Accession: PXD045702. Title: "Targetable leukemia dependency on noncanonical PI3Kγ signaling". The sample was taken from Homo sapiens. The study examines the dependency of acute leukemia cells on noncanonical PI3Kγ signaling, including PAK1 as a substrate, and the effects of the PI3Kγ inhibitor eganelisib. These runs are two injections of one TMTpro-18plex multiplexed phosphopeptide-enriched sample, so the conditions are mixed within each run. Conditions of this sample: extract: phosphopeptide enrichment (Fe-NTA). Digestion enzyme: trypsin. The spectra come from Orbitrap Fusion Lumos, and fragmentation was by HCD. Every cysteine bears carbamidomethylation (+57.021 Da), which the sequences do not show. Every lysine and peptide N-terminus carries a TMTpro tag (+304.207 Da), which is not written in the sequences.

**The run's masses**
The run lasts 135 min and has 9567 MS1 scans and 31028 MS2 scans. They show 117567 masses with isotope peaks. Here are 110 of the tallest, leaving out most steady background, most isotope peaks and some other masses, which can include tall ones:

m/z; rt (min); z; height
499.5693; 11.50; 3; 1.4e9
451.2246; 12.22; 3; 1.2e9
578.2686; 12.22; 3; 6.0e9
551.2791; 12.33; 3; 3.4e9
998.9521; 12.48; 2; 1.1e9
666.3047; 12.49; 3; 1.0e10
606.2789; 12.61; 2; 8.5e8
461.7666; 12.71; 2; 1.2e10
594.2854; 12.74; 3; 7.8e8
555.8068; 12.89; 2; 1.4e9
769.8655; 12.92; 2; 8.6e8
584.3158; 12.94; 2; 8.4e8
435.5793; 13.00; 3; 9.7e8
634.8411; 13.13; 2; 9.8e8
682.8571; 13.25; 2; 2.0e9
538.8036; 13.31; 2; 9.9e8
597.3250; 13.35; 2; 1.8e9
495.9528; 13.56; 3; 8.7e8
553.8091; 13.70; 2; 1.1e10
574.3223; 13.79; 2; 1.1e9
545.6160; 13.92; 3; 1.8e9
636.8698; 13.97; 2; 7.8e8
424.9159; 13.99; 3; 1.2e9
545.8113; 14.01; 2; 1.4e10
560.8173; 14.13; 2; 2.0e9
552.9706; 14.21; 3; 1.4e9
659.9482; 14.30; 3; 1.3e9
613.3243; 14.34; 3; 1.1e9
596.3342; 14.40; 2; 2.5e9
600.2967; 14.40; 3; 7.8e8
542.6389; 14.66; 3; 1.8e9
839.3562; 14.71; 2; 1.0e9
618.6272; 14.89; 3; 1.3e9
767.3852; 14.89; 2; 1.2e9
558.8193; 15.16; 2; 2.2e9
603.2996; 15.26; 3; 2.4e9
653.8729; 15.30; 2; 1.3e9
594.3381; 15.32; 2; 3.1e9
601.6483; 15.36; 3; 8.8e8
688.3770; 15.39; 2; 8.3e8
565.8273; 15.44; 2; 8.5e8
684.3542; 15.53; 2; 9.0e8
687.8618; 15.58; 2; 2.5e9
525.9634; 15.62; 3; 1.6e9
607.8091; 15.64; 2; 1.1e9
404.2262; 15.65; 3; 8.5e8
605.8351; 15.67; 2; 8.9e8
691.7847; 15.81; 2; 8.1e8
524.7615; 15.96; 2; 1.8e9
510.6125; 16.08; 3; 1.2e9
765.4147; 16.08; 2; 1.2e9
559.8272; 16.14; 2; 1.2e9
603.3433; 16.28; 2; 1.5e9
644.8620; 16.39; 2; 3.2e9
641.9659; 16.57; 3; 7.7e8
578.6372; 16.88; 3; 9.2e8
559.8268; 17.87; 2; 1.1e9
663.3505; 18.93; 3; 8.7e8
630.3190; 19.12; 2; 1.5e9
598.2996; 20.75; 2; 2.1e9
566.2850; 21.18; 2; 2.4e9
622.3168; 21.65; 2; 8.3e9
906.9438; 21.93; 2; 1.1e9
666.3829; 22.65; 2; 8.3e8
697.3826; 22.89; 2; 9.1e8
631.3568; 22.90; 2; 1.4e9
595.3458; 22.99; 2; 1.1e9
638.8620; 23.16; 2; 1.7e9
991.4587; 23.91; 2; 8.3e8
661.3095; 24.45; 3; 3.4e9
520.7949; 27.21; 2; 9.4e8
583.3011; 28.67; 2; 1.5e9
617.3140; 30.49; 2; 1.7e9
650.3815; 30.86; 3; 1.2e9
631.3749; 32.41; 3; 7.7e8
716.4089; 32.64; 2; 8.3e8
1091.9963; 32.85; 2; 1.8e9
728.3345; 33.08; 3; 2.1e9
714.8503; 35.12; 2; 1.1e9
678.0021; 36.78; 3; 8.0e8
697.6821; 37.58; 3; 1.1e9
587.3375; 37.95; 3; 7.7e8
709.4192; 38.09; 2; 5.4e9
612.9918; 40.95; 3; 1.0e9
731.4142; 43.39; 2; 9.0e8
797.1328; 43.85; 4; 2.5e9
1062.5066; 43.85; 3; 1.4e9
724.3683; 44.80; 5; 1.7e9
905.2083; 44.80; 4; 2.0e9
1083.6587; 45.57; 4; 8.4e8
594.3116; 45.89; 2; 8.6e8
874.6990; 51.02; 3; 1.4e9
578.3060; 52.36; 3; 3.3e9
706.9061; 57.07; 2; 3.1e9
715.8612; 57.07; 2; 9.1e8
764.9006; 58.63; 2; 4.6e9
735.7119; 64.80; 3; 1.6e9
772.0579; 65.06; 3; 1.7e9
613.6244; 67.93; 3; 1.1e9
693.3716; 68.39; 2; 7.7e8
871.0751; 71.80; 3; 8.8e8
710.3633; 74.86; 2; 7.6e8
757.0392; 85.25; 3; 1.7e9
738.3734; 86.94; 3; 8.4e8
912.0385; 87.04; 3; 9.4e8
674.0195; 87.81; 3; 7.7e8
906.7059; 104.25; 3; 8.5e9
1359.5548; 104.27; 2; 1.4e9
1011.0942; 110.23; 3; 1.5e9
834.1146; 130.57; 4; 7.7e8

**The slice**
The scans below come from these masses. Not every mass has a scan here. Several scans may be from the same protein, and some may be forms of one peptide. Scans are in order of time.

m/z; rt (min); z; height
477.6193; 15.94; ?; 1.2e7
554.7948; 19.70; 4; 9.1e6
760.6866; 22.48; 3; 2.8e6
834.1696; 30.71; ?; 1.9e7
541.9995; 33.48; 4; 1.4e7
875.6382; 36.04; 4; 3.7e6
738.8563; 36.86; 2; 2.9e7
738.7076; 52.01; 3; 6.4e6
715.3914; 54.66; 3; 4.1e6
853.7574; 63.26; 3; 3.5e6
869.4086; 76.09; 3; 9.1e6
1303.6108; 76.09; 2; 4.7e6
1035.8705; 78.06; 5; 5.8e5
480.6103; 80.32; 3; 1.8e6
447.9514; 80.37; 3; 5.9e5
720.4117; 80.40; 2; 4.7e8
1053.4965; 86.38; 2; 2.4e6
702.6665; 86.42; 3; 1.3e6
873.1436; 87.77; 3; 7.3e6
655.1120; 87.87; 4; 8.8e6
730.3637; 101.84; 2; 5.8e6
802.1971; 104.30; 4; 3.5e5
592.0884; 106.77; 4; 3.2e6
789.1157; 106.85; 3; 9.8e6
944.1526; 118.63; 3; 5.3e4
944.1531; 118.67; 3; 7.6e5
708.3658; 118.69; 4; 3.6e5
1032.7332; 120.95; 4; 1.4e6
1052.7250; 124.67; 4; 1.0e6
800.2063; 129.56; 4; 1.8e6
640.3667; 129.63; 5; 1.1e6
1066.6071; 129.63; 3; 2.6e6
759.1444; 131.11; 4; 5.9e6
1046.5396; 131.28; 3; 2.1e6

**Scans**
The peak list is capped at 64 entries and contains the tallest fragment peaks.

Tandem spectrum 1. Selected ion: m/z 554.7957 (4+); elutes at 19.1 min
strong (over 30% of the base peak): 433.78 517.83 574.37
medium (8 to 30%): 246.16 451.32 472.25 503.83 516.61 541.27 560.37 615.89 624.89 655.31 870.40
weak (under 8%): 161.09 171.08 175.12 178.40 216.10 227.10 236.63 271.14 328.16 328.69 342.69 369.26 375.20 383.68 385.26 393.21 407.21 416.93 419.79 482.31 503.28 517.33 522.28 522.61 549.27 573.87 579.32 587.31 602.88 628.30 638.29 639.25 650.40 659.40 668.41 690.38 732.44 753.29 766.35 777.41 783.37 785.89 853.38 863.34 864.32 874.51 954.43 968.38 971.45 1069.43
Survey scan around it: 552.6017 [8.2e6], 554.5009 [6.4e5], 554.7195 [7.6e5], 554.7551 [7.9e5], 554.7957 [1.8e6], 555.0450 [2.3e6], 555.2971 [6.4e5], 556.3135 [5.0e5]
Marked peaks: 175.12 y1 +R; 246.16 y2 +A; 375.20 y3 +E; 472.25 y4 +P; 236.63 y4^2+; 639.25 y5 +S[Phospho]; 753.29 y6 +N; 968.38 y8 +SQ; 1069.43 y9 +T; 369.26 b1^2+ +K; 433.78 b2^2+ +E; 482.31 b3^2+ +P; 517.83 b4^2+ +A; 574.37 b5^2+ +I; 624.89 b6^2+ +T; 668.41 b7^2+ +S; 732.44 b8^2+ +Q; 541.27 y5-H3PO4; 271.14 y5-H3PO4^2+; 655.31 y6-H3PO4; 328.16 y6-H3PO4^2+; 783.37 y7-H3PO4; 863.34 y7-H2O; 864.32 y7-NH3; 870.40 y8-H3PO4; 971.45 y9-H3PO4; 615.89 b6-H2O^2+; 659.40 b7-H2O^2+; 216.10 int. SQ; 227.10 int. EP
Peptide matches:
* KEPAITSQNS[Phospho]PEAR	confident
From: Transcription elongation factor A protein 1 (TCEA1, P23193)

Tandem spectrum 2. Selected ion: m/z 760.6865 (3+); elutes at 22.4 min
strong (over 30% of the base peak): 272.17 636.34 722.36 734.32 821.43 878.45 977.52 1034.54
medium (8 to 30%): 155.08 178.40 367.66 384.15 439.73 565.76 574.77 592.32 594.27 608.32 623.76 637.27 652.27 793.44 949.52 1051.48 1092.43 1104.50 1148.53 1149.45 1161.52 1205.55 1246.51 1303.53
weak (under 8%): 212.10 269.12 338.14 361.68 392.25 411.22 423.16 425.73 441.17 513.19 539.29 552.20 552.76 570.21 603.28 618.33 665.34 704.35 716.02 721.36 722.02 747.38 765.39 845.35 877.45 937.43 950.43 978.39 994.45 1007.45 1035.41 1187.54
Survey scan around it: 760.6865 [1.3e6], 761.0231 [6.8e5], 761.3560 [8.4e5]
Marked peaks: 272.17 y2 +PR; 637.27 y5 +PTS[Phospho]; 734.32 y6 +P; 367.66 y6^2+; 978.39 y8 +DE; 1035.41 y9 +G; 1092.43 y10 +G; 1149.45 y11 +G; 1246.51 y12 +P; 623.76 y12^2+; 1303.53 y13 +G; 652.27 y13^2+; 392.25 b1 +S; 608.32 b3 +SE; 665.34 b4 +G; 722.36 b5 +G; 821.43 b6 +V; 878.45 b7 +G; 977.52 b8 +V; 1034.54 b9 +G; 539.29 y5-H3PO4; 636.34 y6-H3PO4; 765.39 y7-H3PO4; 845.35 y7-H2O; 937.43 y9-H3PO4; 994.45 y10-H3PO4; 1051.48 y11-H3PO4; 1148.53 y12-H3PO4; 574.77 y12-H3PO4^2+; 1205.55 y13-H3PO4; 603.28 y13-H3PO4^2+; 704.35 b5-H2O; 793.44 a6; 949.52 a8; 155.08 int. GP; 212.10 int. GPG; 269.12 int. GPGG; 384.15 int. PGGGD; 513.19 int. PGGGDE
Peptide matches:
* SSEGGVGVGPGGGDEPPTS[Phospho]PR	confident
From: Insulin receptor substrate 2 (IRS2, Q9Y4H2)

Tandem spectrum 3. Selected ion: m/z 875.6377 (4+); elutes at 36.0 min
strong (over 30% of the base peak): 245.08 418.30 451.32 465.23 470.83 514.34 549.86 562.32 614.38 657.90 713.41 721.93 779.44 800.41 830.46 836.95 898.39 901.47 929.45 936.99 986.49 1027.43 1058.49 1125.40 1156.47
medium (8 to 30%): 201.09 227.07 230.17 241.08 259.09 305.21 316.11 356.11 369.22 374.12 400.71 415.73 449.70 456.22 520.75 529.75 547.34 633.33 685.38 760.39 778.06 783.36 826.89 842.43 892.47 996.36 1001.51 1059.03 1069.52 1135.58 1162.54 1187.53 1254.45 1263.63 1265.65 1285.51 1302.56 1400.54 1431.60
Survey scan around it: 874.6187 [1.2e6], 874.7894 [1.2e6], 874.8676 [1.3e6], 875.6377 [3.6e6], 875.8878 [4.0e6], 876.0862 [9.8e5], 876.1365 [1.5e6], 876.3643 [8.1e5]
Marked peaks: 451.32 y1 +K; 470.83 y3^2+ +GK; 514.34 y4^2+ +S; 549.86 y5^2+ +A; 614.38 y6^2+ +E; 657.90 y7^2+ +S; 721.93 y8^2+ +Q; 779.44 y9^2+ +D; 836.95 y10^2+ +D; 901.47 y11^2+ +E; 936.99 y12^2+ +A; 1001.51 y13^2+ +E; 1059.03 y14^2+ +D; 418.30 b1 +L; 996.36 b5; 1125.40 b6 +E; 1254.45 b7 +E; 713.41 y8-NH3^2+; 892.47 y11-H2O^2+; 783.36 b4-H3PO4; 898.39 b5-H3PO4; 1027.43 b6-H3PO4; 1156.47 b7-H3PO4; 1285.51 b8-H3PO4; 1400.54 b9-H3PO4; 201.09 int. EA; 227.07 int. ED-H2O; 241.08 int. EE-H2O; 245.08 int. ED; 259.09 int. EE; 316.11 int. DEA; 356.11 int. EDE-H2O; 374.12 int. EDE; 305.21 cleaved tag
Peptide matches:
* LS[Phospho]S[Phospho]EDEEEDEAEDDQSEASGKK	confident
From: Neuroguidin (NGDN, Q8NEJ9)

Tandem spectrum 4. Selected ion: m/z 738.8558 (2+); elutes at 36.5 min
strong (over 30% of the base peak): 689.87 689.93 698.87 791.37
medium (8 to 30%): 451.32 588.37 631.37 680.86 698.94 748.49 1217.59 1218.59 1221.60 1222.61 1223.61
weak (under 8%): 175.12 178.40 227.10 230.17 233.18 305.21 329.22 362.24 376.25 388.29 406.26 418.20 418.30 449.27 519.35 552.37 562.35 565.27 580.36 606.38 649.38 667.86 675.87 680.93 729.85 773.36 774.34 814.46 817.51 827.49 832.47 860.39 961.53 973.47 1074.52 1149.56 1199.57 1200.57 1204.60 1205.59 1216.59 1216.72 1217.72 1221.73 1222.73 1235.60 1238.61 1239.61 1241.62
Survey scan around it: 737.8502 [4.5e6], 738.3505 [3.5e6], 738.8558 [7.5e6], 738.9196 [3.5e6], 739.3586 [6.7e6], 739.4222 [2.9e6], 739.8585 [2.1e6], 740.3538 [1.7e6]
Marked peaks: 175.12 y1 +R; 418.20 y3 +NE; 565.27 y4 +F; 791.37 y6 +PE; 406.26 b1 +T; 519.35 b2 +L; 773.36 y6-H2O; 774.34 y6-NH3; 860.39 y7-H3PO4; 973.47 y8-H3PO4; 588.37 b3-H3PO4; 814.46 b5-H3PO4; 961.53 b6-H3PO4; 689.87 p-H3PO4^2+; 729.85 p-H2O^2+; 305.21 cleaved tag
Peptide matches:
* TLS[Phospho]PEFNER	confident
From: Extended synaptotagmin-1 (ESYT1, Q9BSJ8)

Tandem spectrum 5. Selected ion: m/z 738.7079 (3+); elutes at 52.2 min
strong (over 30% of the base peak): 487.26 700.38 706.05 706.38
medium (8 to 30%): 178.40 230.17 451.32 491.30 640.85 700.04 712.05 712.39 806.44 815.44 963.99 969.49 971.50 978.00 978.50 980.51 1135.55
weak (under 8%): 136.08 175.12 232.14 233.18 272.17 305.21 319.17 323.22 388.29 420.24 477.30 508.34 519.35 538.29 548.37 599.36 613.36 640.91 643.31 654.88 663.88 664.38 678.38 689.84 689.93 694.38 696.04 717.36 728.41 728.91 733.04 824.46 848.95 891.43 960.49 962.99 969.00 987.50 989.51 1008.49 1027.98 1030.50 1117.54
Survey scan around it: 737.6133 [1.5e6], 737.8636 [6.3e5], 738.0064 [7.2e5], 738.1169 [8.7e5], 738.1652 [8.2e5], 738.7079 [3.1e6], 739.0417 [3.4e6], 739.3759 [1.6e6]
Marked peaks: 175.12 y1 +R; 232.14 y2 +G; 319.17 y3 +S; 487.26 y5 +PA; 420.24 b1 +D; 491.30 b3^2+ +KE; 613.36 b5^2+ +PF; 663.88 b6^2+ +T; 643.31 y7-H3PO4; 891.43 y9-H3PO4; 1135.55 y11-H3PO4; 848.95 y13-H3PO4^2+; 654.88 b6-H2O^2+; 728.41 b7-H2O^2+; 815.44 b9-H3PO4^2+; 706.05 p-H3PO4^3+; 733.04 p-NH3^3+; 305.21 cleaved tag; 664.38 b6^2+ 13C; 706.38 p-H3PO4^3+ 13C; 728.91 b7-H2O^2+ 13C
Peptide matches:
* DKEPFTFSS[Phospho]PASGR	leaning
* DKEPFT[Phospho]FSSPASGR	doubtful
* DKEPFTFS[Phospho]SPASGR	doubtful
These differ only in where the modification sits.
From: Transcription initiation factor TFIID subunit 2 (TAF2, Q6P1X5)

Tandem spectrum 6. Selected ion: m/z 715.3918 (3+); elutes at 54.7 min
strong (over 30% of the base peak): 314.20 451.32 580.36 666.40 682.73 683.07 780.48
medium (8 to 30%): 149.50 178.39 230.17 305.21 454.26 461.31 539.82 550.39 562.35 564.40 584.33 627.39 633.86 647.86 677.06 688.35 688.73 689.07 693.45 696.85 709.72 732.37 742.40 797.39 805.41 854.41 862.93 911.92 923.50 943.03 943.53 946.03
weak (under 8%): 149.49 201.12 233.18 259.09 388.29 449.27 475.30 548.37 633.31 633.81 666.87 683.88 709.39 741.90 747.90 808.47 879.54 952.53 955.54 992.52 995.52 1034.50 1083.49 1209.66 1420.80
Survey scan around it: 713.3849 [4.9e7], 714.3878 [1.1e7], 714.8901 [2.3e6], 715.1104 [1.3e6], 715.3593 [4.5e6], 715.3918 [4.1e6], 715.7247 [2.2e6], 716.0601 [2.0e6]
Marked peaks: 451.32 y1 +K; 564.40 y2 +L; 693.45 y3 +E; 780.48 y4 +S; 879.54 y5 +V; 1209.66 y8 +SEN; 461.31 b1 +R; 633.31 b8^2+; 627.39 b3-H3PO4; 314.20 b3-H3PO4^2+; 584.33 b8-H3PO4^2+; 633.86 b9-H3PO4^2+; 741.90 b11-H3PO4^2+; 682.73 p-H3PO4^3+; 709.39 p-H2O^3+; 709.72 p-NH3^3+; 305.21 cleaved tag; 633.81 b8^2+ 13C; 683.07 p-H3PO4^3+ 13C; 742.40 b11-H3PO4^2+ 13C
Peptide matches:
* RPS[Phospho]PLSENVSELK	confident
From: Cell division cycle-associated protein 3 (CDCA3, Q99618)

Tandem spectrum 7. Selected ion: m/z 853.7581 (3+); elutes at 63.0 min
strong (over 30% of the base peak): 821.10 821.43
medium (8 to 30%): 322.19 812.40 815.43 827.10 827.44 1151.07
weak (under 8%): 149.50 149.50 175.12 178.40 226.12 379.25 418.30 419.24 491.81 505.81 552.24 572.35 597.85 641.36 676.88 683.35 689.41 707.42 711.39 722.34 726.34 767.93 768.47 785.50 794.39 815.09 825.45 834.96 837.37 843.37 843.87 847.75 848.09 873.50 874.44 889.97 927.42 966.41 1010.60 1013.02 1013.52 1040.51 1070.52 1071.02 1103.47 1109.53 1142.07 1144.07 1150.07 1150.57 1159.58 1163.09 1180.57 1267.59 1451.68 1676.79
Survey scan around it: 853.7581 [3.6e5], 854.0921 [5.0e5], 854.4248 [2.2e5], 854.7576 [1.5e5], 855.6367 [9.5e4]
Marked peaks: 175.12 y1 +R; 419.24 y3 +LM; 683.35 y5 +YT; 812.40 y6 +E; 927.42 y7 +D; 1040.51 y8 +L; 785.50 b4; 1010.60 b6 +PQ; 505.81 b6^2+; 597.85 b8^2+ +PS; 641.36 b9^2+ +S; 676.88 b10^2+ +A; 874.44 b13^2+ +S[Phospho]LD; 1071.02 b16^2+ +EYT; 794.39 y6-H2O; 1109.53 y9-H3PO4; 1180.57 y10-H3PO4; 1267.59 y11-H3PO4; 1451.68 y13-H3PO4; 726.34 y13-H3PO4^2+; 1676.79 y15-H3PO4; 572.35 b2-NH3; 768.47 b4-NH3; 711.39 b11-H3PO4^2+; 767.93 b12-H3PO4^2+; 825.45 b13-H3PO4^2+; 889.97 b14-H3PO4^2+; 821.10 p-H3PO4^3+; 847.75 p-H2O^3+; 848.09 p-NH3^3+; 821.43 p-H3PO4^3+ 13C
Peptide matches:
* QRPVPQPSSAS[Phospho]LDEYTLMR	confident
From: Insulin receptor substrate 2 (IRS2, Q9Y4H2)

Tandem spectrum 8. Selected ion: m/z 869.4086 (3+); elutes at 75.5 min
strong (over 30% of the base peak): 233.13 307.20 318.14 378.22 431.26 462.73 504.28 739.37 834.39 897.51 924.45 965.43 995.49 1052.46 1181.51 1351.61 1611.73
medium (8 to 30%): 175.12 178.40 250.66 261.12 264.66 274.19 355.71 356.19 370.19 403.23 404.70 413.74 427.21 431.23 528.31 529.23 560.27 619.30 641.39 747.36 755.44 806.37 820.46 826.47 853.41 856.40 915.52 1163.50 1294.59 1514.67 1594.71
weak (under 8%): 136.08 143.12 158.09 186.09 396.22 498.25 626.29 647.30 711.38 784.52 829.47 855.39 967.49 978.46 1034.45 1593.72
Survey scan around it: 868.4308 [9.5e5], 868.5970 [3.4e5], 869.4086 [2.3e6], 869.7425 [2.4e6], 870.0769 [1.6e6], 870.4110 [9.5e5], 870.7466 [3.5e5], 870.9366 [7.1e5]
Marked peaks: 175.12 y1 +R; 274.19 y2 +V; 403.23 y3 +E; 504.28 y4 +T; 619.30 y5 +D; 747.36 y6 +Q; 834.39 y7 +S; 965.43 y8 +M; 1052.46 y9 +S; 1181.51 y10 +E; 1294.59 y11 +I; 1351.61 y12 +G; 1514.67 y13 +Y; 1611.73 y14 +P; 806.37 y14^2+; 529.23 b2 +GS[Phospho]; 626.29 b3 +P; 739.37 b4 +L; 853.41 b5 +N; 924.45 b6 +A; 995.49 b7 +A; 158.09 y1-NH3; 1034.45 y9-H2O; 1163.50 y10-H2O; 1593.72 y14-H2O; 1594.71 y14-NH3; 431.26 b2-H3PO4; 528.31 b3-H3PO4; 641.39 b4-H3PO4; 755.44 b5-H3PO4; 826.47 b6-H3PO4; 897.51 b7-H3PO4; 978.46 b7-NH3; 711.38 a4; 967.49 a7; 186.09 int. NA; 233.13 int. PY-CO; 261.12 int. PY; 318.14 int. PYG; 396.22 int. PLNA; 431.23 int. PYGI; 560.27 int. PYGIE; 647.30 int. PYGIES; 136.08 Y immonium
Peptide matches:
* GS[Phospho]PLNAAPYGIESMSQDTEVR	confident
From: Tyrosine-protein phosphatase non-receptor type 1 (PTPN1, P18031)

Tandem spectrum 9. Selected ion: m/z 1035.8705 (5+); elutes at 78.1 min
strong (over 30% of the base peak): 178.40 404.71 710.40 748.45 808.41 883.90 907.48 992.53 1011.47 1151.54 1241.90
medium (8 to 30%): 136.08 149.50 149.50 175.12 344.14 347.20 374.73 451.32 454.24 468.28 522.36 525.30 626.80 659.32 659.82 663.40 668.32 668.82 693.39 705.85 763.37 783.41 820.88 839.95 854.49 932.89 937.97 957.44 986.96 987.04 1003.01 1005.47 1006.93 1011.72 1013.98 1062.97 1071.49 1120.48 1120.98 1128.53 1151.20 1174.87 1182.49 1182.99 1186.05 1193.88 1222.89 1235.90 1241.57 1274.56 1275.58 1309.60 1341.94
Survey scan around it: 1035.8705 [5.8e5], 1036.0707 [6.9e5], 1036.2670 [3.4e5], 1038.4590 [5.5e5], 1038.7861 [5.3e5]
Marked peaks: no assignments
Peptide matches: unknown

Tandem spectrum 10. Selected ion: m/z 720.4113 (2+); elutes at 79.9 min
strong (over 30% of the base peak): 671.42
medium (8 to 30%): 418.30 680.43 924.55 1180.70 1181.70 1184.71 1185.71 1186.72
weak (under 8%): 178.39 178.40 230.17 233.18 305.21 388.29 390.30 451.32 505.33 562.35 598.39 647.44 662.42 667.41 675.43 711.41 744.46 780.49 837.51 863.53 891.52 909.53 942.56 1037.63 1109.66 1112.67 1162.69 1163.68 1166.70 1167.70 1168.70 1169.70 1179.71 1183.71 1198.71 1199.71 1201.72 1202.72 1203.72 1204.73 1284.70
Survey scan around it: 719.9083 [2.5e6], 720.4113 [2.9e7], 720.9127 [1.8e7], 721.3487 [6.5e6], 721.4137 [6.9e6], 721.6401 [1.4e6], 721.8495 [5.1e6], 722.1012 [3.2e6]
Marked peaks: 451.32 y1 +K; 598.39 y2 +F; 418.30 b1 +L; 505.33 b2 +S; 562.35 b3 +G; 675.43 b4 +L; 667.41 y3-H3PO4; 780.49 y4-H3PO4; 837.51 y5-H3PO4; 924.55 y6-H3PO4; 744.46 b5-H3PO4; 891.52 b6-H3PO4; 390.30 a1; 647.44 a4; 671.42 p-H3PO4^2+; 711.41 p-H2O^2+; 305.21 cleaved tag
Peptide matches:
* LSGLS[Phospho]FK	confident
From: MARCKS-related protein (MARCKSL1, P49006)

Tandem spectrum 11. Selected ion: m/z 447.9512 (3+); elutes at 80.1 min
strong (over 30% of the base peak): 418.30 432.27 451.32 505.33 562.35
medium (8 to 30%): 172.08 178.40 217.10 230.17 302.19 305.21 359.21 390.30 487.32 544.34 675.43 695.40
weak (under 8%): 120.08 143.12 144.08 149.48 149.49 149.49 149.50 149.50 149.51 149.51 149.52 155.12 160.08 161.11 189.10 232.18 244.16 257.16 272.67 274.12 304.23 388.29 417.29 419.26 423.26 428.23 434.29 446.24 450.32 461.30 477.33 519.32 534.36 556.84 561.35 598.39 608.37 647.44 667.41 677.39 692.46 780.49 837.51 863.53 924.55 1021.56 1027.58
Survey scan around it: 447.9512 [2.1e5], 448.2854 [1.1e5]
Compared with scan 10, this peptide measures about 97.98 Da lighter. Shared peaks include scan 10's b1, b2, b3, b4, y1 and y2.
Marked peaks: 451.32 y1 +K; 598.39 y2 +F; 667.41 y3 +S[Dehydrated]; 780.49 y4 +L; 837.51 y5 +G; 419.26 y5^2+; 924.55 y6 +S; 418.30 b1 +L; 505.33 b2 +S; 562.35 b3 +G; 675.43 b4 +L; 434.29 y1-NH3; 487.32 b2-H2O; 544.34 b3-H2O; 390.30 a1; 477.33 a2; 534.36 a3; 647.44 a4; 189.10 int. S[Dehydrated]F-CO; 217.10 int. S[Dehydrated]F; 120.08 F immonium; 305.21 cleaved tag
Peptide matches:
* LSGLS[Dehydrated]FK	fairly confident
From: MARCKS-related protein (MARCKSL1, P49006)

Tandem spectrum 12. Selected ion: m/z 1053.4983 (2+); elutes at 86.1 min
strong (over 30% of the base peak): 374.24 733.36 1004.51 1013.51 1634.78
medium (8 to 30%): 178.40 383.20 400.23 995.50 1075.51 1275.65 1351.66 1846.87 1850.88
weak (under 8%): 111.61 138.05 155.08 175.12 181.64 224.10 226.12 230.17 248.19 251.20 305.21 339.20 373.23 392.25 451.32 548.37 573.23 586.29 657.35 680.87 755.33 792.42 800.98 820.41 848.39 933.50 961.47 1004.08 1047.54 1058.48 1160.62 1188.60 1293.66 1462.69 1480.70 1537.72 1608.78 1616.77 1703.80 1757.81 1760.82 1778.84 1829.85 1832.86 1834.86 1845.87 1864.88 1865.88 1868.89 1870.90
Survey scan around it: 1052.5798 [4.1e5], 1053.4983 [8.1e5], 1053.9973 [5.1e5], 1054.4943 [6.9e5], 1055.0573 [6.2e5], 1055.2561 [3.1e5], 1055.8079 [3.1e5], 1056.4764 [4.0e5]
Marked peaks: 175.12 y1 +R; 400.23 y4 +PGA; 586.29 y6 +GE; 733.36 y7 +F; 848.39 y8 +D; 961.47 y9 +I; 1075.51 y10 +N; 1188.60 y11 +I; 1351.66 y12 +Y; 1480.70 y13 +E; 1537.72 y14 +G; 1634.78 y15 +P; 755.33 b4; 383.20 y4-NH3; 1058.48 y10-NH3; 1462.69 y13-H2O; 1616.77 y15-H2O; 657.35 b4-H3PO4; 820.41 b5-H3PO4; 933.50 b6-H3PO4; 1047.54 b7-H3PO4; 1160.62 b8-H3PO4; 1275.65 b9-H3PO4; 1608.78 b12-H3PO4; 1004.51 p-H3PO4^2+; 155.08 int. PG; 226.12 int. PGA; 305.21 cleaved tag
Peptide matches:
* S[Phospho]PGEYINIDFGEPGAR	confident
From: Insulin receptor substrate 2 (IRS2, Q9Y4H2)

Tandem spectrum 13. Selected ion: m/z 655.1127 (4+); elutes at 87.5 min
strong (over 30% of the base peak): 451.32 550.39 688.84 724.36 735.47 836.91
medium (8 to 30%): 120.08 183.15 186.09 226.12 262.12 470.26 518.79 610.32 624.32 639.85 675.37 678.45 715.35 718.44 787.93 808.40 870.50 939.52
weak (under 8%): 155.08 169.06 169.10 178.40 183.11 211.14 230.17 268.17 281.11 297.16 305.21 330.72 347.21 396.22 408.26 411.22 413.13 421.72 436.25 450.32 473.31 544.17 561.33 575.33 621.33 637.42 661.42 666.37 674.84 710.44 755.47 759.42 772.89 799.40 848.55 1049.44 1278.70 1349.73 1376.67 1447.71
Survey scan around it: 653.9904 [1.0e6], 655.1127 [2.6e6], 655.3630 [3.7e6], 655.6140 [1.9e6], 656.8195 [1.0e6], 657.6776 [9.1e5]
Marked peaks: 451.32 y1 +K; 550.39 y2 +V; 678.45 y3 +Q; 735.47 y4 +G; 848.55 y5 +L; 473.31 y6^2+ +P; 755.47 b4; 870.50 b5 +D; 624.32 b8^2+ +S[Phospho]PL; 1376.67 b9 +E; 688.84 b9^2+; 1447.71 b10 +A; 724.36 b10^2+; 772.89 b11^2+ +P; 808.40 b12^2+ +A; 836.91 b13^2+ +G; 661.42 y3-NH3; 718.44 y4-NH3; 939.52 b6-H3PO4; 470.26 b6-H3PO4^2+; 518.79 b7-H3PO4^2+; 575.33 b8-H3PO4^2+; 1278.70 b9-H3PO4; 639.85 b9-H3PO4^2+; 1349.73 b10-H3PO4; 675.37 b10-H3PO4^2+; 715.35 b10-H2O^2+; 759.42 b12-H3PO4^2+; 799.40 b12-H2O^2+; 787.93 b13-H3PO4^2+; 155.08 int. GP; 169.10 int. AP; 183.15 int. PL-CO; 186.09 int. GQ; 211.14 int. PL; 226.12 int. PAG; 268.17 int. GPL; 297.16 int. APAG; 396.22 int. PLGQ; 411.22 int. PLEA; 436.25 int. PAGPL; 305.21 cleaved tag
Peptide matches:
* LTHVDS[Phospho]PLEAPAGPLGQVK	confident
From: Extended synaptotagmin-1 (ESYT1, Q9BSJ8)

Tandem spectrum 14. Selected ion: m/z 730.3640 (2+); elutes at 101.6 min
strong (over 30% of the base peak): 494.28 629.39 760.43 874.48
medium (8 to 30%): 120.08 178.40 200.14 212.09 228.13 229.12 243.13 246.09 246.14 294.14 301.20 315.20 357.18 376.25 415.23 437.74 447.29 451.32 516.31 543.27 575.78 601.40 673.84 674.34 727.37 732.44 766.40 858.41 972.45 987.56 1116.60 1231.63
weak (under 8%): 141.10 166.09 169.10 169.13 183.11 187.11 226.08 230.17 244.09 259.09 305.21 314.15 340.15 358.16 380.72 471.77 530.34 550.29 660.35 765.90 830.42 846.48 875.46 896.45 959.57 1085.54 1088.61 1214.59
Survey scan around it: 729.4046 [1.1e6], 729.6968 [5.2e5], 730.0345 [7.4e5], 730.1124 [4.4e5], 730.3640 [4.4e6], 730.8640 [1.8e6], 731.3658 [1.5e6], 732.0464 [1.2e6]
Marked peaks: 246.14 y2 +NI; 376.25 b1 +A; 447.29 b2 +A; 727.37 b4 +S[Phospho]L; 858.41 b5 +M; 972.45 b6 +N; 1085.54 b7 +L; 1214.59 b8 +E; 228.13 y2-H2O; 229.12 y2-NH3; 357.18 y3-H2O; 358.16 y3-NH3; 516.31 b3-H3PO4; 629.39 b4-H3PO4; 760.43 b5-H3PO4; 874.48 b6-H3PO4; 987.56 b7-H3PO4; 1116.60 b8-H3PO4; 830.42 a5; 226.08 int. EN-H2O; 243.13 int. LE; 244.09 int. EN; 246.09 int. MN; 305.21 cleaved tag
Peptide matches:
* AAS[Phospho]LMNLENI	confident
From: Sodium channel and clathrin linker 1 (SCLT1, Q96NL6)

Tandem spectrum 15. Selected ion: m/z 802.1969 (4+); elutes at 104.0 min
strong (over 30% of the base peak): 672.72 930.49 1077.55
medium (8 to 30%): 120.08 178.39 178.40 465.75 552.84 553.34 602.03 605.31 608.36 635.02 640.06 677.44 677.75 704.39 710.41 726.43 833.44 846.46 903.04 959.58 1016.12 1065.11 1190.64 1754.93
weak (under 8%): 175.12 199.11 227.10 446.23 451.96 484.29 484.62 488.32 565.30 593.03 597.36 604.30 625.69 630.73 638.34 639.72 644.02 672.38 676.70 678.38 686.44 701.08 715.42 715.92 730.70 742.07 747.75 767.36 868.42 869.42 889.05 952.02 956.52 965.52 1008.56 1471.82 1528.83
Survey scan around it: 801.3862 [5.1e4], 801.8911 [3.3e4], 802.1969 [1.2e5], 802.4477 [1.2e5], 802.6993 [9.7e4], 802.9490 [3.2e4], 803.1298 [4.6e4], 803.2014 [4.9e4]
Marked peaks: 175.12 y1 +R; 488.32 y4 +LSI; 704.39 y6 +SE; 833.44 y7 +E; 930.49 y8 +P; 465.75 y8^2+; 1077.55 y9 +F; 1190.64 y10 +L; 1471.82 y13 +PAL; 1528.83 y14 +G; 1754.93 y16 +PE; 726.43 b4^2+; 484.62 b4^3+; 952.02 b9^2+; 635.02 b9^3+; 1008.56 b10^2+ +L; 672.72 b10^3+; 1065.11 b11^2+ +L; 710.41 b11^3+; 677.44 b4-H3PO4^2+; 903.04 b9-H3PO4^2+; 959.58 b10-H3PO4^2+; 1016.12 b11-H3PO4^2+; 199.11 int. PE-CO; 227.10 int. PE; 565.30 int. PEGPAL; 120.08 F immonium
Peptide matches:
* KKS[Phospho]DPEGPALLFPESELSIR	confident
From: Zinc transporter ZIP11 (SLC39A11, Q8N1S5)

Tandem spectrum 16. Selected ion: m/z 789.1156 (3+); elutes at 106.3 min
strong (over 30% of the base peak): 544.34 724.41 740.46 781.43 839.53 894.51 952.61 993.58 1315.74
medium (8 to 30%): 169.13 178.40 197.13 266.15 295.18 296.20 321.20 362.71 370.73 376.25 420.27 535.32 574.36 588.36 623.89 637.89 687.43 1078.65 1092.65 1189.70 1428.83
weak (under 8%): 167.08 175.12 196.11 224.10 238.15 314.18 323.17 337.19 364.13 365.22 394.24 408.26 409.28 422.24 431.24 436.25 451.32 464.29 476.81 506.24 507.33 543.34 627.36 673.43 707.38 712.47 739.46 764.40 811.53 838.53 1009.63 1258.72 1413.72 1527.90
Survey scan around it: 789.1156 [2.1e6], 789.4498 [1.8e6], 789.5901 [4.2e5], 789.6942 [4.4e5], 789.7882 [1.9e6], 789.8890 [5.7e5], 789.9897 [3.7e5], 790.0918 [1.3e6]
Marked peaks: 175.12 y1 +R; 431.24 y4 +GQA; 627.36 y6 +PV; 314.18 y6^2+; 724.41 y7 +P; 362.71 y7^2+; 781.43 y8 +G; 894.51 y9 +L; 993.58 y10 +V; 1092.65 y11 +V; 1189.70 y12 +P; 1413.72 y14 +GS[Phospho]; 376.25 b1 +A; 544.34 b3 +PA; 740.46 b5 +PV; 839.53 b6 +V; 952.61 b7 +L; 1009.63 b8 +G; 707.38 y7-NH3; 764.40 y8-NH3; 1258.72 y13-H3PO4; 1315.74 y14-H3PO4; 1428.83 y15-H3PO4; 1527.90 y16-H3PO4; 1078.65 b9-H3PO4; 712.47 a5; 811.53 a6; 169.13 int. PV-CO; 197.13 int. PV; 266.15 int. PAP; 296.20 int. PVV; 364.13 int. S[Phospho]PV; 365.22 int. PAPV; 409.28 int. PVVL; 464.29 int. PAPVV
Peptide matches:
* APAPVVLGS[Phospho]PVVLGPPVGQAR	confident
From: Zinc finger protein 574 (ZNF574, Q6ZN55)

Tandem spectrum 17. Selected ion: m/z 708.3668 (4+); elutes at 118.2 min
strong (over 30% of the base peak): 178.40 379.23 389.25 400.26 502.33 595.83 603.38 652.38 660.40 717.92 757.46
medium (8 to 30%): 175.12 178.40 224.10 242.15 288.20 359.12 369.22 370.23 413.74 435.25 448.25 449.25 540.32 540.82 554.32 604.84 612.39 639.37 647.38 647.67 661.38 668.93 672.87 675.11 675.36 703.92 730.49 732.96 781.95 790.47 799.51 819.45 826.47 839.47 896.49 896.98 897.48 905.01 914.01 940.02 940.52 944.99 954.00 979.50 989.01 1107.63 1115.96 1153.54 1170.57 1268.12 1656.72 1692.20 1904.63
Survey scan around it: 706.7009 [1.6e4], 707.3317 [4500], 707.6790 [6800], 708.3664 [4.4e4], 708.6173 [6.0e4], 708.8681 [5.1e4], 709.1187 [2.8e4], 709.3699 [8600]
Marked peaks: 175.12 y1 +R; 288.20 y2 +L; 389.25 y3 +T; 502.33 y4 +L; 603.38 y5 +T; 660.40 y6 +G; 757.46 y7 +P; 379.23 y7^2+; 730.49 b4; 897.48 b5 +S[Phospho]; 449.25 b5^2+; 1107.63 b7 +PL; 554.32 b7^2+; 604.84 b8^2+ +T; 661.38 b9^2+ +I; 717.92 b10^2+ +L; 781.95 b11^2+ +Q; 839.47 b12^2+ +D; 896.98 b13^2+ +D; 954.00 b14^2+ +N; 370.23 y7-H2O^2+; 826.47 y8-H3PO4; 413.74 y8-H3PO4^2+; 940.52 y9-H3PO4; 1170.57 y11-H3PO4; 799.51 b5-H3PO4; 400.26 b5-H3PO4^2+; 595.83 b8-H2O^2+; 612.39 b9-H3PO4^2+; 652.38 b9-H2O^2+; 668.93 b10-H3PO4^2+; 732.96 b11-H3PO4^2+; 790.47 b12-H3PO4^2+; 905.01 b14-H3PO4^2+; 944.99 b14-H2O^2+; 242.15 int. LQ; 359.12 int. QDD
Peptide matches:
* VLGRS[Phospho]PLTILQDDNS[Phospho]PGTLTLR	confident
From: Cell division cycle-associated protein 3 (CDCA3, Q99618)

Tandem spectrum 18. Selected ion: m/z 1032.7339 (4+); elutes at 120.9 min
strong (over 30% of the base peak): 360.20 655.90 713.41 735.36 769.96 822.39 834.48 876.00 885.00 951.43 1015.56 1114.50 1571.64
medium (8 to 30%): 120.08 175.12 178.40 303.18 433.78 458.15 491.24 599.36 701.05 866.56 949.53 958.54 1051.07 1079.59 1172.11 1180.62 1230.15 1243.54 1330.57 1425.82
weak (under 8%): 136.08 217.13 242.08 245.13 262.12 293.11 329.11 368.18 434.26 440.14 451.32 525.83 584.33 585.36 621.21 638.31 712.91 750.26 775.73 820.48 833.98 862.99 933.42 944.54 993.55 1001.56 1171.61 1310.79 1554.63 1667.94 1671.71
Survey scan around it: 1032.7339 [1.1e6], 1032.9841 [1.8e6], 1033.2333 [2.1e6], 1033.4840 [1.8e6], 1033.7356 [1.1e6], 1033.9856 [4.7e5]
Marked peaks: 175.12 y1 +R; 303.18 y3 +GA; 360.20 y4 +G; 491.24 y5 +M; 638.31 y6 +F; 735.36 y7 +P; 368.18 y7^2+; 822.39 y8 +S; 951.43 y9 +E; 1114.50 y10 +Y; 1243.54 y11 +E; 1330.57 y12 +S; 434.26 b1 +E; 866.56 b2 +K; 433.78 b2^2+; 525.83 b4^2+ +PS; 599.36 b5^2+ +F; 1310.79 b6 +I; 655.90 b6^2+; 1425.82 b7 +D; 713.41 b7^2+; 769.96 b8^2+ +L; 1667.94 b9 +E; 834.48 b9^2+; 885.00 b10^2+ +T; 958.54 b11^2+ +F; 1015.56 b12^2+ +N; 1051.07 b13^2+ +A; 1079.59 b14^2+ +G; 1180.62 b16^2+ +SD; 1230.15 b17^2+ +V; 933.42 y9-H2O; 1571.64 y15-H3PO4; 876.00 b10-H2O^2+; 949.53 b11-H2O^2+; 1171.61 b16-H2O^2+; 1172.11 b16-NH3^2+; 217.13 int. PF-CO; 245.13 int. PF; 262.12 int. FN; 293.11 int. EY; 120.08 F immonium; 136.08 Y immonium
Peptide matches:
* EKPSFIDLETFNAGSDVGS[Phospho]DSEYESPFMGGAR	fairly confident
From: Zinc transporter ZIP3 (SLC39A3, Q9BRY0)

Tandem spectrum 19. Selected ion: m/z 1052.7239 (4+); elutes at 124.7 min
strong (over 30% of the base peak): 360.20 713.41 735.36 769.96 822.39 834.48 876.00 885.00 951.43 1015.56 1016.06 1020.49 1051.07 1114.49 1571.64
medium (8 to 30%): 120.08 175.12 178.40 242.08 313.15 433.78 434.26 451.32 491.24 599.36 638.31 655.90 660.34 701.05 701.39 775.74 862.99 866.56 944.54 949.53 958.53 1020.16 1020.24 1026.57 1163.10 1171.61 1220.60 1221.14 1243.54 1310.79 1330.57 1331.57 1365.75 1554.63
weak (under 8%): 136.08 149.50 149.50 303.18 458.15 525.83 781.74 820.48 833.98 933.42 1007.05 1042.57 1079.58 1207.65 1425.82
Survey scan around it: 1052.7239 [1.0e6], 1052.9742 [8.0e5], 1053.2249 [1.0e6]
Against scan 18, the neutral mass is about 79.96 Da heavier. Recurring here: that scan's y5, y6, y7, y8, y9, y10, y11 and y12. Moved by the same mass, divided by the ion's charge: that scan's b16^2+ to 1220.60.
Marked peaks: 175.12 y1 +R; 303.18 y3 +GA; 360.20 y4 +G; 491.24 y5 +M; 638.31 y6 +F; 735.36 y7 +P; 822.39 y8 +S; 951.43 y9 +E; 1114.49 y10 +Y; 1243.54 y11 +E; 1330.57 y12 +S; 434.26 b1 +E; 866.56 b2 +K; 433.78 b2^2+; 525.83 b4^2+ +PS; 599.36 b5^2+ +F; 1310.79 b6 +I; 655.90 b6^2+; 1425.82 b7 +D; 713.41 b7^2+; 769.96 b8^2+ +L; 834.48 b9^2+ +E; 885.00 b10^2+ +T; 958.53 b11^2+ +F; 1015.56 b12^2+ +N; 1051.07 b13^2+ +A; 1079.58 b14^2+ +G; 1220.60 b16^2+ +S[Phospho]D; 933.42 y9-H2O; 1571.64 y15-H3PO4; 876.00 b10-H2O^2+; 949.53 b11-H2O^2+; 1007.05 b12-NH3^2+; 1042.57 b13-NH3^2+; 1171.61 b16-H3PO4^2+; 1221.14 b17-H3PO4^2+; 120.08 F immonium; 136.08 Y immonium; 1016.06 b12^2+ 13C; 1331.57 y12 13C
Peptide matches:
* EKPSFIDLETFNAGS[Phospho]DVGS[Phospho]DSEYESPFMGGAR	fairly confident
From: Zinc transporter ZIP3 (SLC39A3, Q9BRY0)

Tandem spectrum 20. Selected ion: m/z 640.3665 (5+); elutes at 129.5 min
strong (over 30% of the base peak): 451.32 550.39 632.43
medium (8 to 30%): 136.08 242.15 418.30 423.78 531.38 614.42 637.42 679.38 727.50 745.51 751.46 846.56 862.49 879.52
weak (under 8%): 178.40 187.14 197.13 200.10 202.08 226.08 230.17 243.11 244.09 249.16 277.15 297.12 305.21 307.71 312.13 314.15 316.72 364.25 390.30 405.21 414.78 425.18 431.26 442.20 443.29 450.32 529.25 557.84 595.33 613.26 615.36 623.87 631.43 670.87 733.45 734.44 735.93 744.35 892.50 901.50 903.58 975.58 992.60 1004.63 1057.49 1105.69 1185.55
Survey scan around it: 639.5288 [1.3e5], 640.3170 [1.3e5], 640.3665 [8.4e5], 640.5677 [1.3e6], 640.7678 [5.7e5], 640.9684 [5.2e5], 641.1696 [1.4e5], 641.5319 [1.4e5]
Marked peaks: 451.32 y1 +K; 550.39 y2 +V; 637.42 y3 +S; 751.46 y4 +N; 879.52 y5 +Q; 992.60 y6 +L; 1105.69 y7 +L; 418.30 b1 +I; 531.38 b2 +I; 632.43 b3 +T; 745.51 b4 +I; 846.56 b5 +T; 903.58 b6 +G; 1004.63 b7 +T; 733.45 y4-H2O; 862.49 y5-NH3; 431.26 y5-H2O^2+; 975.58 y6-NH3; 614.42 b3-H2O; 727.50 b4-H2O; 390.30 a1; 200.10 int. AQ; 202.08 int. NS; 242.15 int. QI; 243.11 int. QN; 244.09 int. QD; 249.16 int. YL-CO; 277.15 int. YL; 314.15 int. QNA; 405.21 int. QYL; 442.20 int. QNAQ; 136.08 Y immonium; 305.21 cleaved tag
Peptide matches:
* IITITGTQDQIQNAQYLLQNSVK	confident
From: Heterogeneous nuclear ribonucleoprotein K (HNRNPK, P61978)

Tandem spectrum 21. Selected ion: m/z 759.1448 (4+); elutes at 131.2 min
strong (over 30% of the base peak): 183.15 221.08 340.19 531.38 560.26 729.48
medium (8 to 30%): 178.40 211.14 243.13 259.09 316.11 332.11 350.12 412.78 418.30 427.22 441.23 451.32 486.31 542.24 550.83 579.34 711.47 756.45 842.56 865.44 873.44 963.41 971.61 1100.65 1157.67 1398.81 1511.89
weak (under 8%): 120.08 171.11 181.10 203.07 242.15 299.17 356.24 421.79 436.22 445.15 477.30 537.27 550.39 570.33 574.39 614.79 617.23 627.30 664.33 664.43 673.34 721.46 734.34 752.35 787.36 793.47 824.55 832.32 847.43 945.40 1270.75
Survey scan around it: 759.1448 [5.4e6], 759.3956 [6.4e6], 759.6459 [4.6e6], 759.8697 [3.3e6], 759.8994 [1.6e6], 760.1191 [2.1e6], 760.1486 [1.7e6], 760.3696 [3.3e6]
Marked peaks: 221.08 y2 +SD; 350.12 y3 +E; 560.26 y5 +PL; 673.34 y6 +L; 418.30 b1 +I; 531.38 b2 +I; 729.48 b4 +PT; 842.56 b5 +L; 971.61 b6 +E; 1100.65 b7 +E; 1157.67 b8 +G; 1270.75 b9 +L; 1398.81 b10 +Q; 1511.89 b11 +L; 203.07 y2-H2O; 332.11 y3-H2O; 542.24 y5-H2O; 711.47 b4-H2O; 824.55 b5-H2O; 171.11 int. GL; 183.15 int. IP-CO; 211.14 int. IP; 242.15 int. LQ; 243.13 int. LE; 259.09 int. EE; 299.17 int. GLQ; 316.11 int. EEG; 340.19 int. PLE; 427.22 int. PLES; 441.23 int. PTLE; 627.30 int. PTLEEG
Peptide matches:
* IIPTLEEGLQLPS[Phospho]PTATSQLPLESD	leaning
* IIPTLEEGLQLPSPTATS[Phospho]QLPLESD	doubtful
* IIPTLEEGLQLPSPTAT[Phospho]SQLPLESD	doubtful
* IIPTLEEGLQLPSPT[Phospho]ATSQLPLESD	doubtful
These differ only in where the modification sits.
From: Heterogeneous nuclear ribonucleoprotein K (HNRNPK, P61978)

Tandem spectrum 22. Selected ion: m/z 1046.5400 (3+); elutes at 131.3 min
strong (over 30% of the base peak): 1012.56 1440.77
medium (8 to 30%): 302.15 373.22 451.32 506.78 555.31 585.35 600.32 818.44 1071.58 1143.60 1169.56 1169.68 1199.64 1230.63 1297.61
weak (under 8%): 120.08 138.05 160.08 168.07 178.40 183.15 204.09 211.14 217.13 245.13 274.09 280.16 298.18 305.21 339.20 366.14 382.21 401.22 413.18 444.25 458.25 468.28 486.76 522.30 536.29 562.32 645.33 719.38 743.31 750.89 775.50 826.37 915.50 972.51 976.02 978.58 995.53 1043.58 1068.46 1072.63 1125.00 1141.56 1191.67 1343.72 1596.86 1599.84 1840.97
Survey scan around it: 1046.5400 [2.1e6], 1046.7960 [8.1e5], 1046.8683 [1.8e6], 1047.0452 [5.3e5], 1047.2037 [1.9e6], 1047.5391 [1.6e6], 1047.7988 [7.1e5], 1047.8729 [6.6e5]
Marked peaks: 719.38 y7; 915.50 y9 +PV; 1012.56 y10 +P; 506.78 y10^2+; 1143.60 y11 +M; 1230.63 y12 +S; 1343.72 y13 +L; 1440.77 y14 +P; 1596.86 y16 +GV; 1840.97 y18 +PF; 468.28 b1 +Y; 555.31 b2 +S; 1169.56 b8; 1297.61 b9 +Q; 401.22 y8-NH3^2+; 995.53 y10-NH3; 976.02 y19-H2O^2+; 818.44 b5-H3PO4; 972.51 b7-H3PO4; 1071.58 b8-H3PO4; 1199.64 b9-H3PO4; 1599.84 b13-H3PO4; 1141.56 a8; 183.15 int. PL-CO; 211.14 int. PL; 217.13 int. PF-CO; 245.13 int. PF; 280.16 int. PLS-H2O; 298.18 int. PLS; 302.15 int. PFG; 382.21 int. PGVQ; 413.18 int. SMPP; 120.08 F immonium; 305.21 cleaved tag
Peptide matches:
* YSPPS[Phospho]PGVQPFGVPLSMPPVMAAALSR	fairly confident
From: Krueppel-like factor 3 (KLF3, P57682)

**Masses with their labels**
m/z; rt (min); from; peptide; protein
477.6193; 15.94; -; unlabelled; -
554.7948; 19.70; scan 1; KEPAITSQNS[Phospho]PEAR; TCEA1
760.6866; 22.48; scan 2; SSEGGVGVGPGGGDEPPTS[Phospho]PR; IRS2
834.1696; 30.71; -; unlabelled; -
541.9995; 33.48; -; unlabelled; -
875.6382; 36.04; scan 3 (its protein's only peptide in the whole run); LS[Phospho]S[Phospho]EDEEEDEAEDDQSEASGKK; NGDN (rests on one peptide)
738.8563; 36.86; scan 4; TLS[Phospho]PEFNER; ESYT1
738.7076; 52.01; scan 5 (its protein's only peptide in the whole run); DKEPFTFSS[Phospho]PASGR (site uncertain); TAF2 (rests on one peptide)
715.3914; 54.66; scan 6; RPS[Phospho]PLSENVSELK; CDCA3
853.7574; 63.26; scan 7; QRPVPQPSSAS[Phospho]LDEYTLMR; IRS2
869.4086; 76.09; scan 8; GS[Phospho]PLNAAPYGIESMSQDTEVR; PTPN1
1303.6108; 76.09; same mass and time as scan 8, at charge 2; GS[Phospho]PLNAAPYGIESMSQDTEVR; PTPN1
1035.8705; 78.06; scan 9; unlabelled; -
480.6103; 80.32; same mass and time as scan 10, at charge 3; LSGLS[Phospho]FK; MARCKSL1
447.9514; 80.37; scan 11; LSGLS[Dehydrated]FK; MARCKSL1
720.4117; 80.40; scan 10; LSGLS[Phospho]FK; MARCKSL1
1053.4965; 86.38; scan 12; S[Phospho]PGEYINIDFGEPGAR; IRS2
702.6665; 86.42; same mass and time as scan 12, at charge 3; S[Phospho]PGEYINIDFGEPGAR; IRS2
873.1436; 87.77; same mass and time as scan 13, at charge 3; LTHVDS[Phospho]PLEAPAGPLGQVK; ESYT1
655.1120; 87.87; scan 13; LTHVDS[Phospho]PLEAPAGPLGQVK; ESYT1
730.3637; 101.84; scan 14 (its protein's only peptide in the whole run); AAS[Phospho]LMNLENI; SCLT1 (rests on one peptide)
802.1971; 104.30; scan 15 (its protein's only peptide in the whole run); KKS[Phospho]DPEGPALLFPESELSIR; SLC39A11 (rests on one peptide)
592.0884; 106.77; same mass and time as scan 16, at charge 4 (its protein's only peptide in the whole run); APAPVVLGS[Phospho]PVVLGPPVGQAR; ZNF574 (rests on one peptide)
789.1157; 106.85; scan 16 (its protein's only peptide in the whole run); APAPVVLGS[Phospho]PVVLGPPVGQAR; ZNF574 (rests on one peptide)
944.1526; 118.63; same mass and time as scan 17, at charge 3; VLGRS[Phospho]PLTILQDDNS[Phospho]PGTLTLR; CDCA3
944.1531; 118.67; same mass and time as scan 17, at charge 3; VLGRS[Phospho]PLTILQDDNS[Phospho]PGTLTLR; CDCA3
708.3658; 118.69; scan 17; VLGRS[Phospho]PLTILQDDNS[Phospho]PGTLTLR; CDCA3
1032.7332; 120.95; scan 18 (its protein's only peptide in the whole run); EKPSFIDLETFNAGSDVGS[Phospho]DSEYESPFMGGAR; SLC39A3 (rests on one peptide)
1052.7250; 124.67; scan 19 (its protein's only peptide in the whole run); EKPSFIDLETFNAGS[Phospho]DVGS[Phospho]DSEYESPFMGGAR; SLC39A3 (rests on one peptide)
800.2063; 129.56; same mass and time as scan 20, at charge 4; IITITGTQDQIQNAQYLLQNSVK; HNRNPK
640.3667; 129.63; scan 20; IITITGTQDQIQNAQYLLQNSVK; HNRNPK
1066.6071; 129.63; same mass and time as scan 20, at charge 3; IITITGTQDQIQNAQYLLQNSVK; HNRNPK
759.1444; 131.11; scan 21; IIPTLEEGLQLPS[Phospho]PTATSQLPLESD (site uncertain); HNRNPK
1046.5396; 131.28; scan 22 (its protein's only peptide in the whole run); YSPPS[Phospho]PGVQPFGVPLSMPPVMAAALSR; KLF3 (rests on one peptide)

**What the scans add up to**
- Scans 2, 7 and 12: 3 peptides of Insulin receptor substrate 2 (IRS2, Q9Y4H2). These scans cover residues 584-602, 915-930 and 1185-1205 of its 1338 residues.
- Scans 4 and 13: 2 peptides of Extended synaptotagmin-1 (ESYT1, Q9BSJ8). These scans cover residues 958-976 and 1032-1040 of its 1104 residues.
- Scans 6 and 17: 2 peptides of Cell division cycle-associated protein 3 (CDCA3, Q99618). These scans cover residues 195-216 and 220-232 of its 268 residues.
- Scans 20 and 21: 2 peptides of Heterogeneous nuclear ribonucleoprotein K (HNRNPK, P61978). These scans cover residues 104-128 and 434-456 of its 463 residues.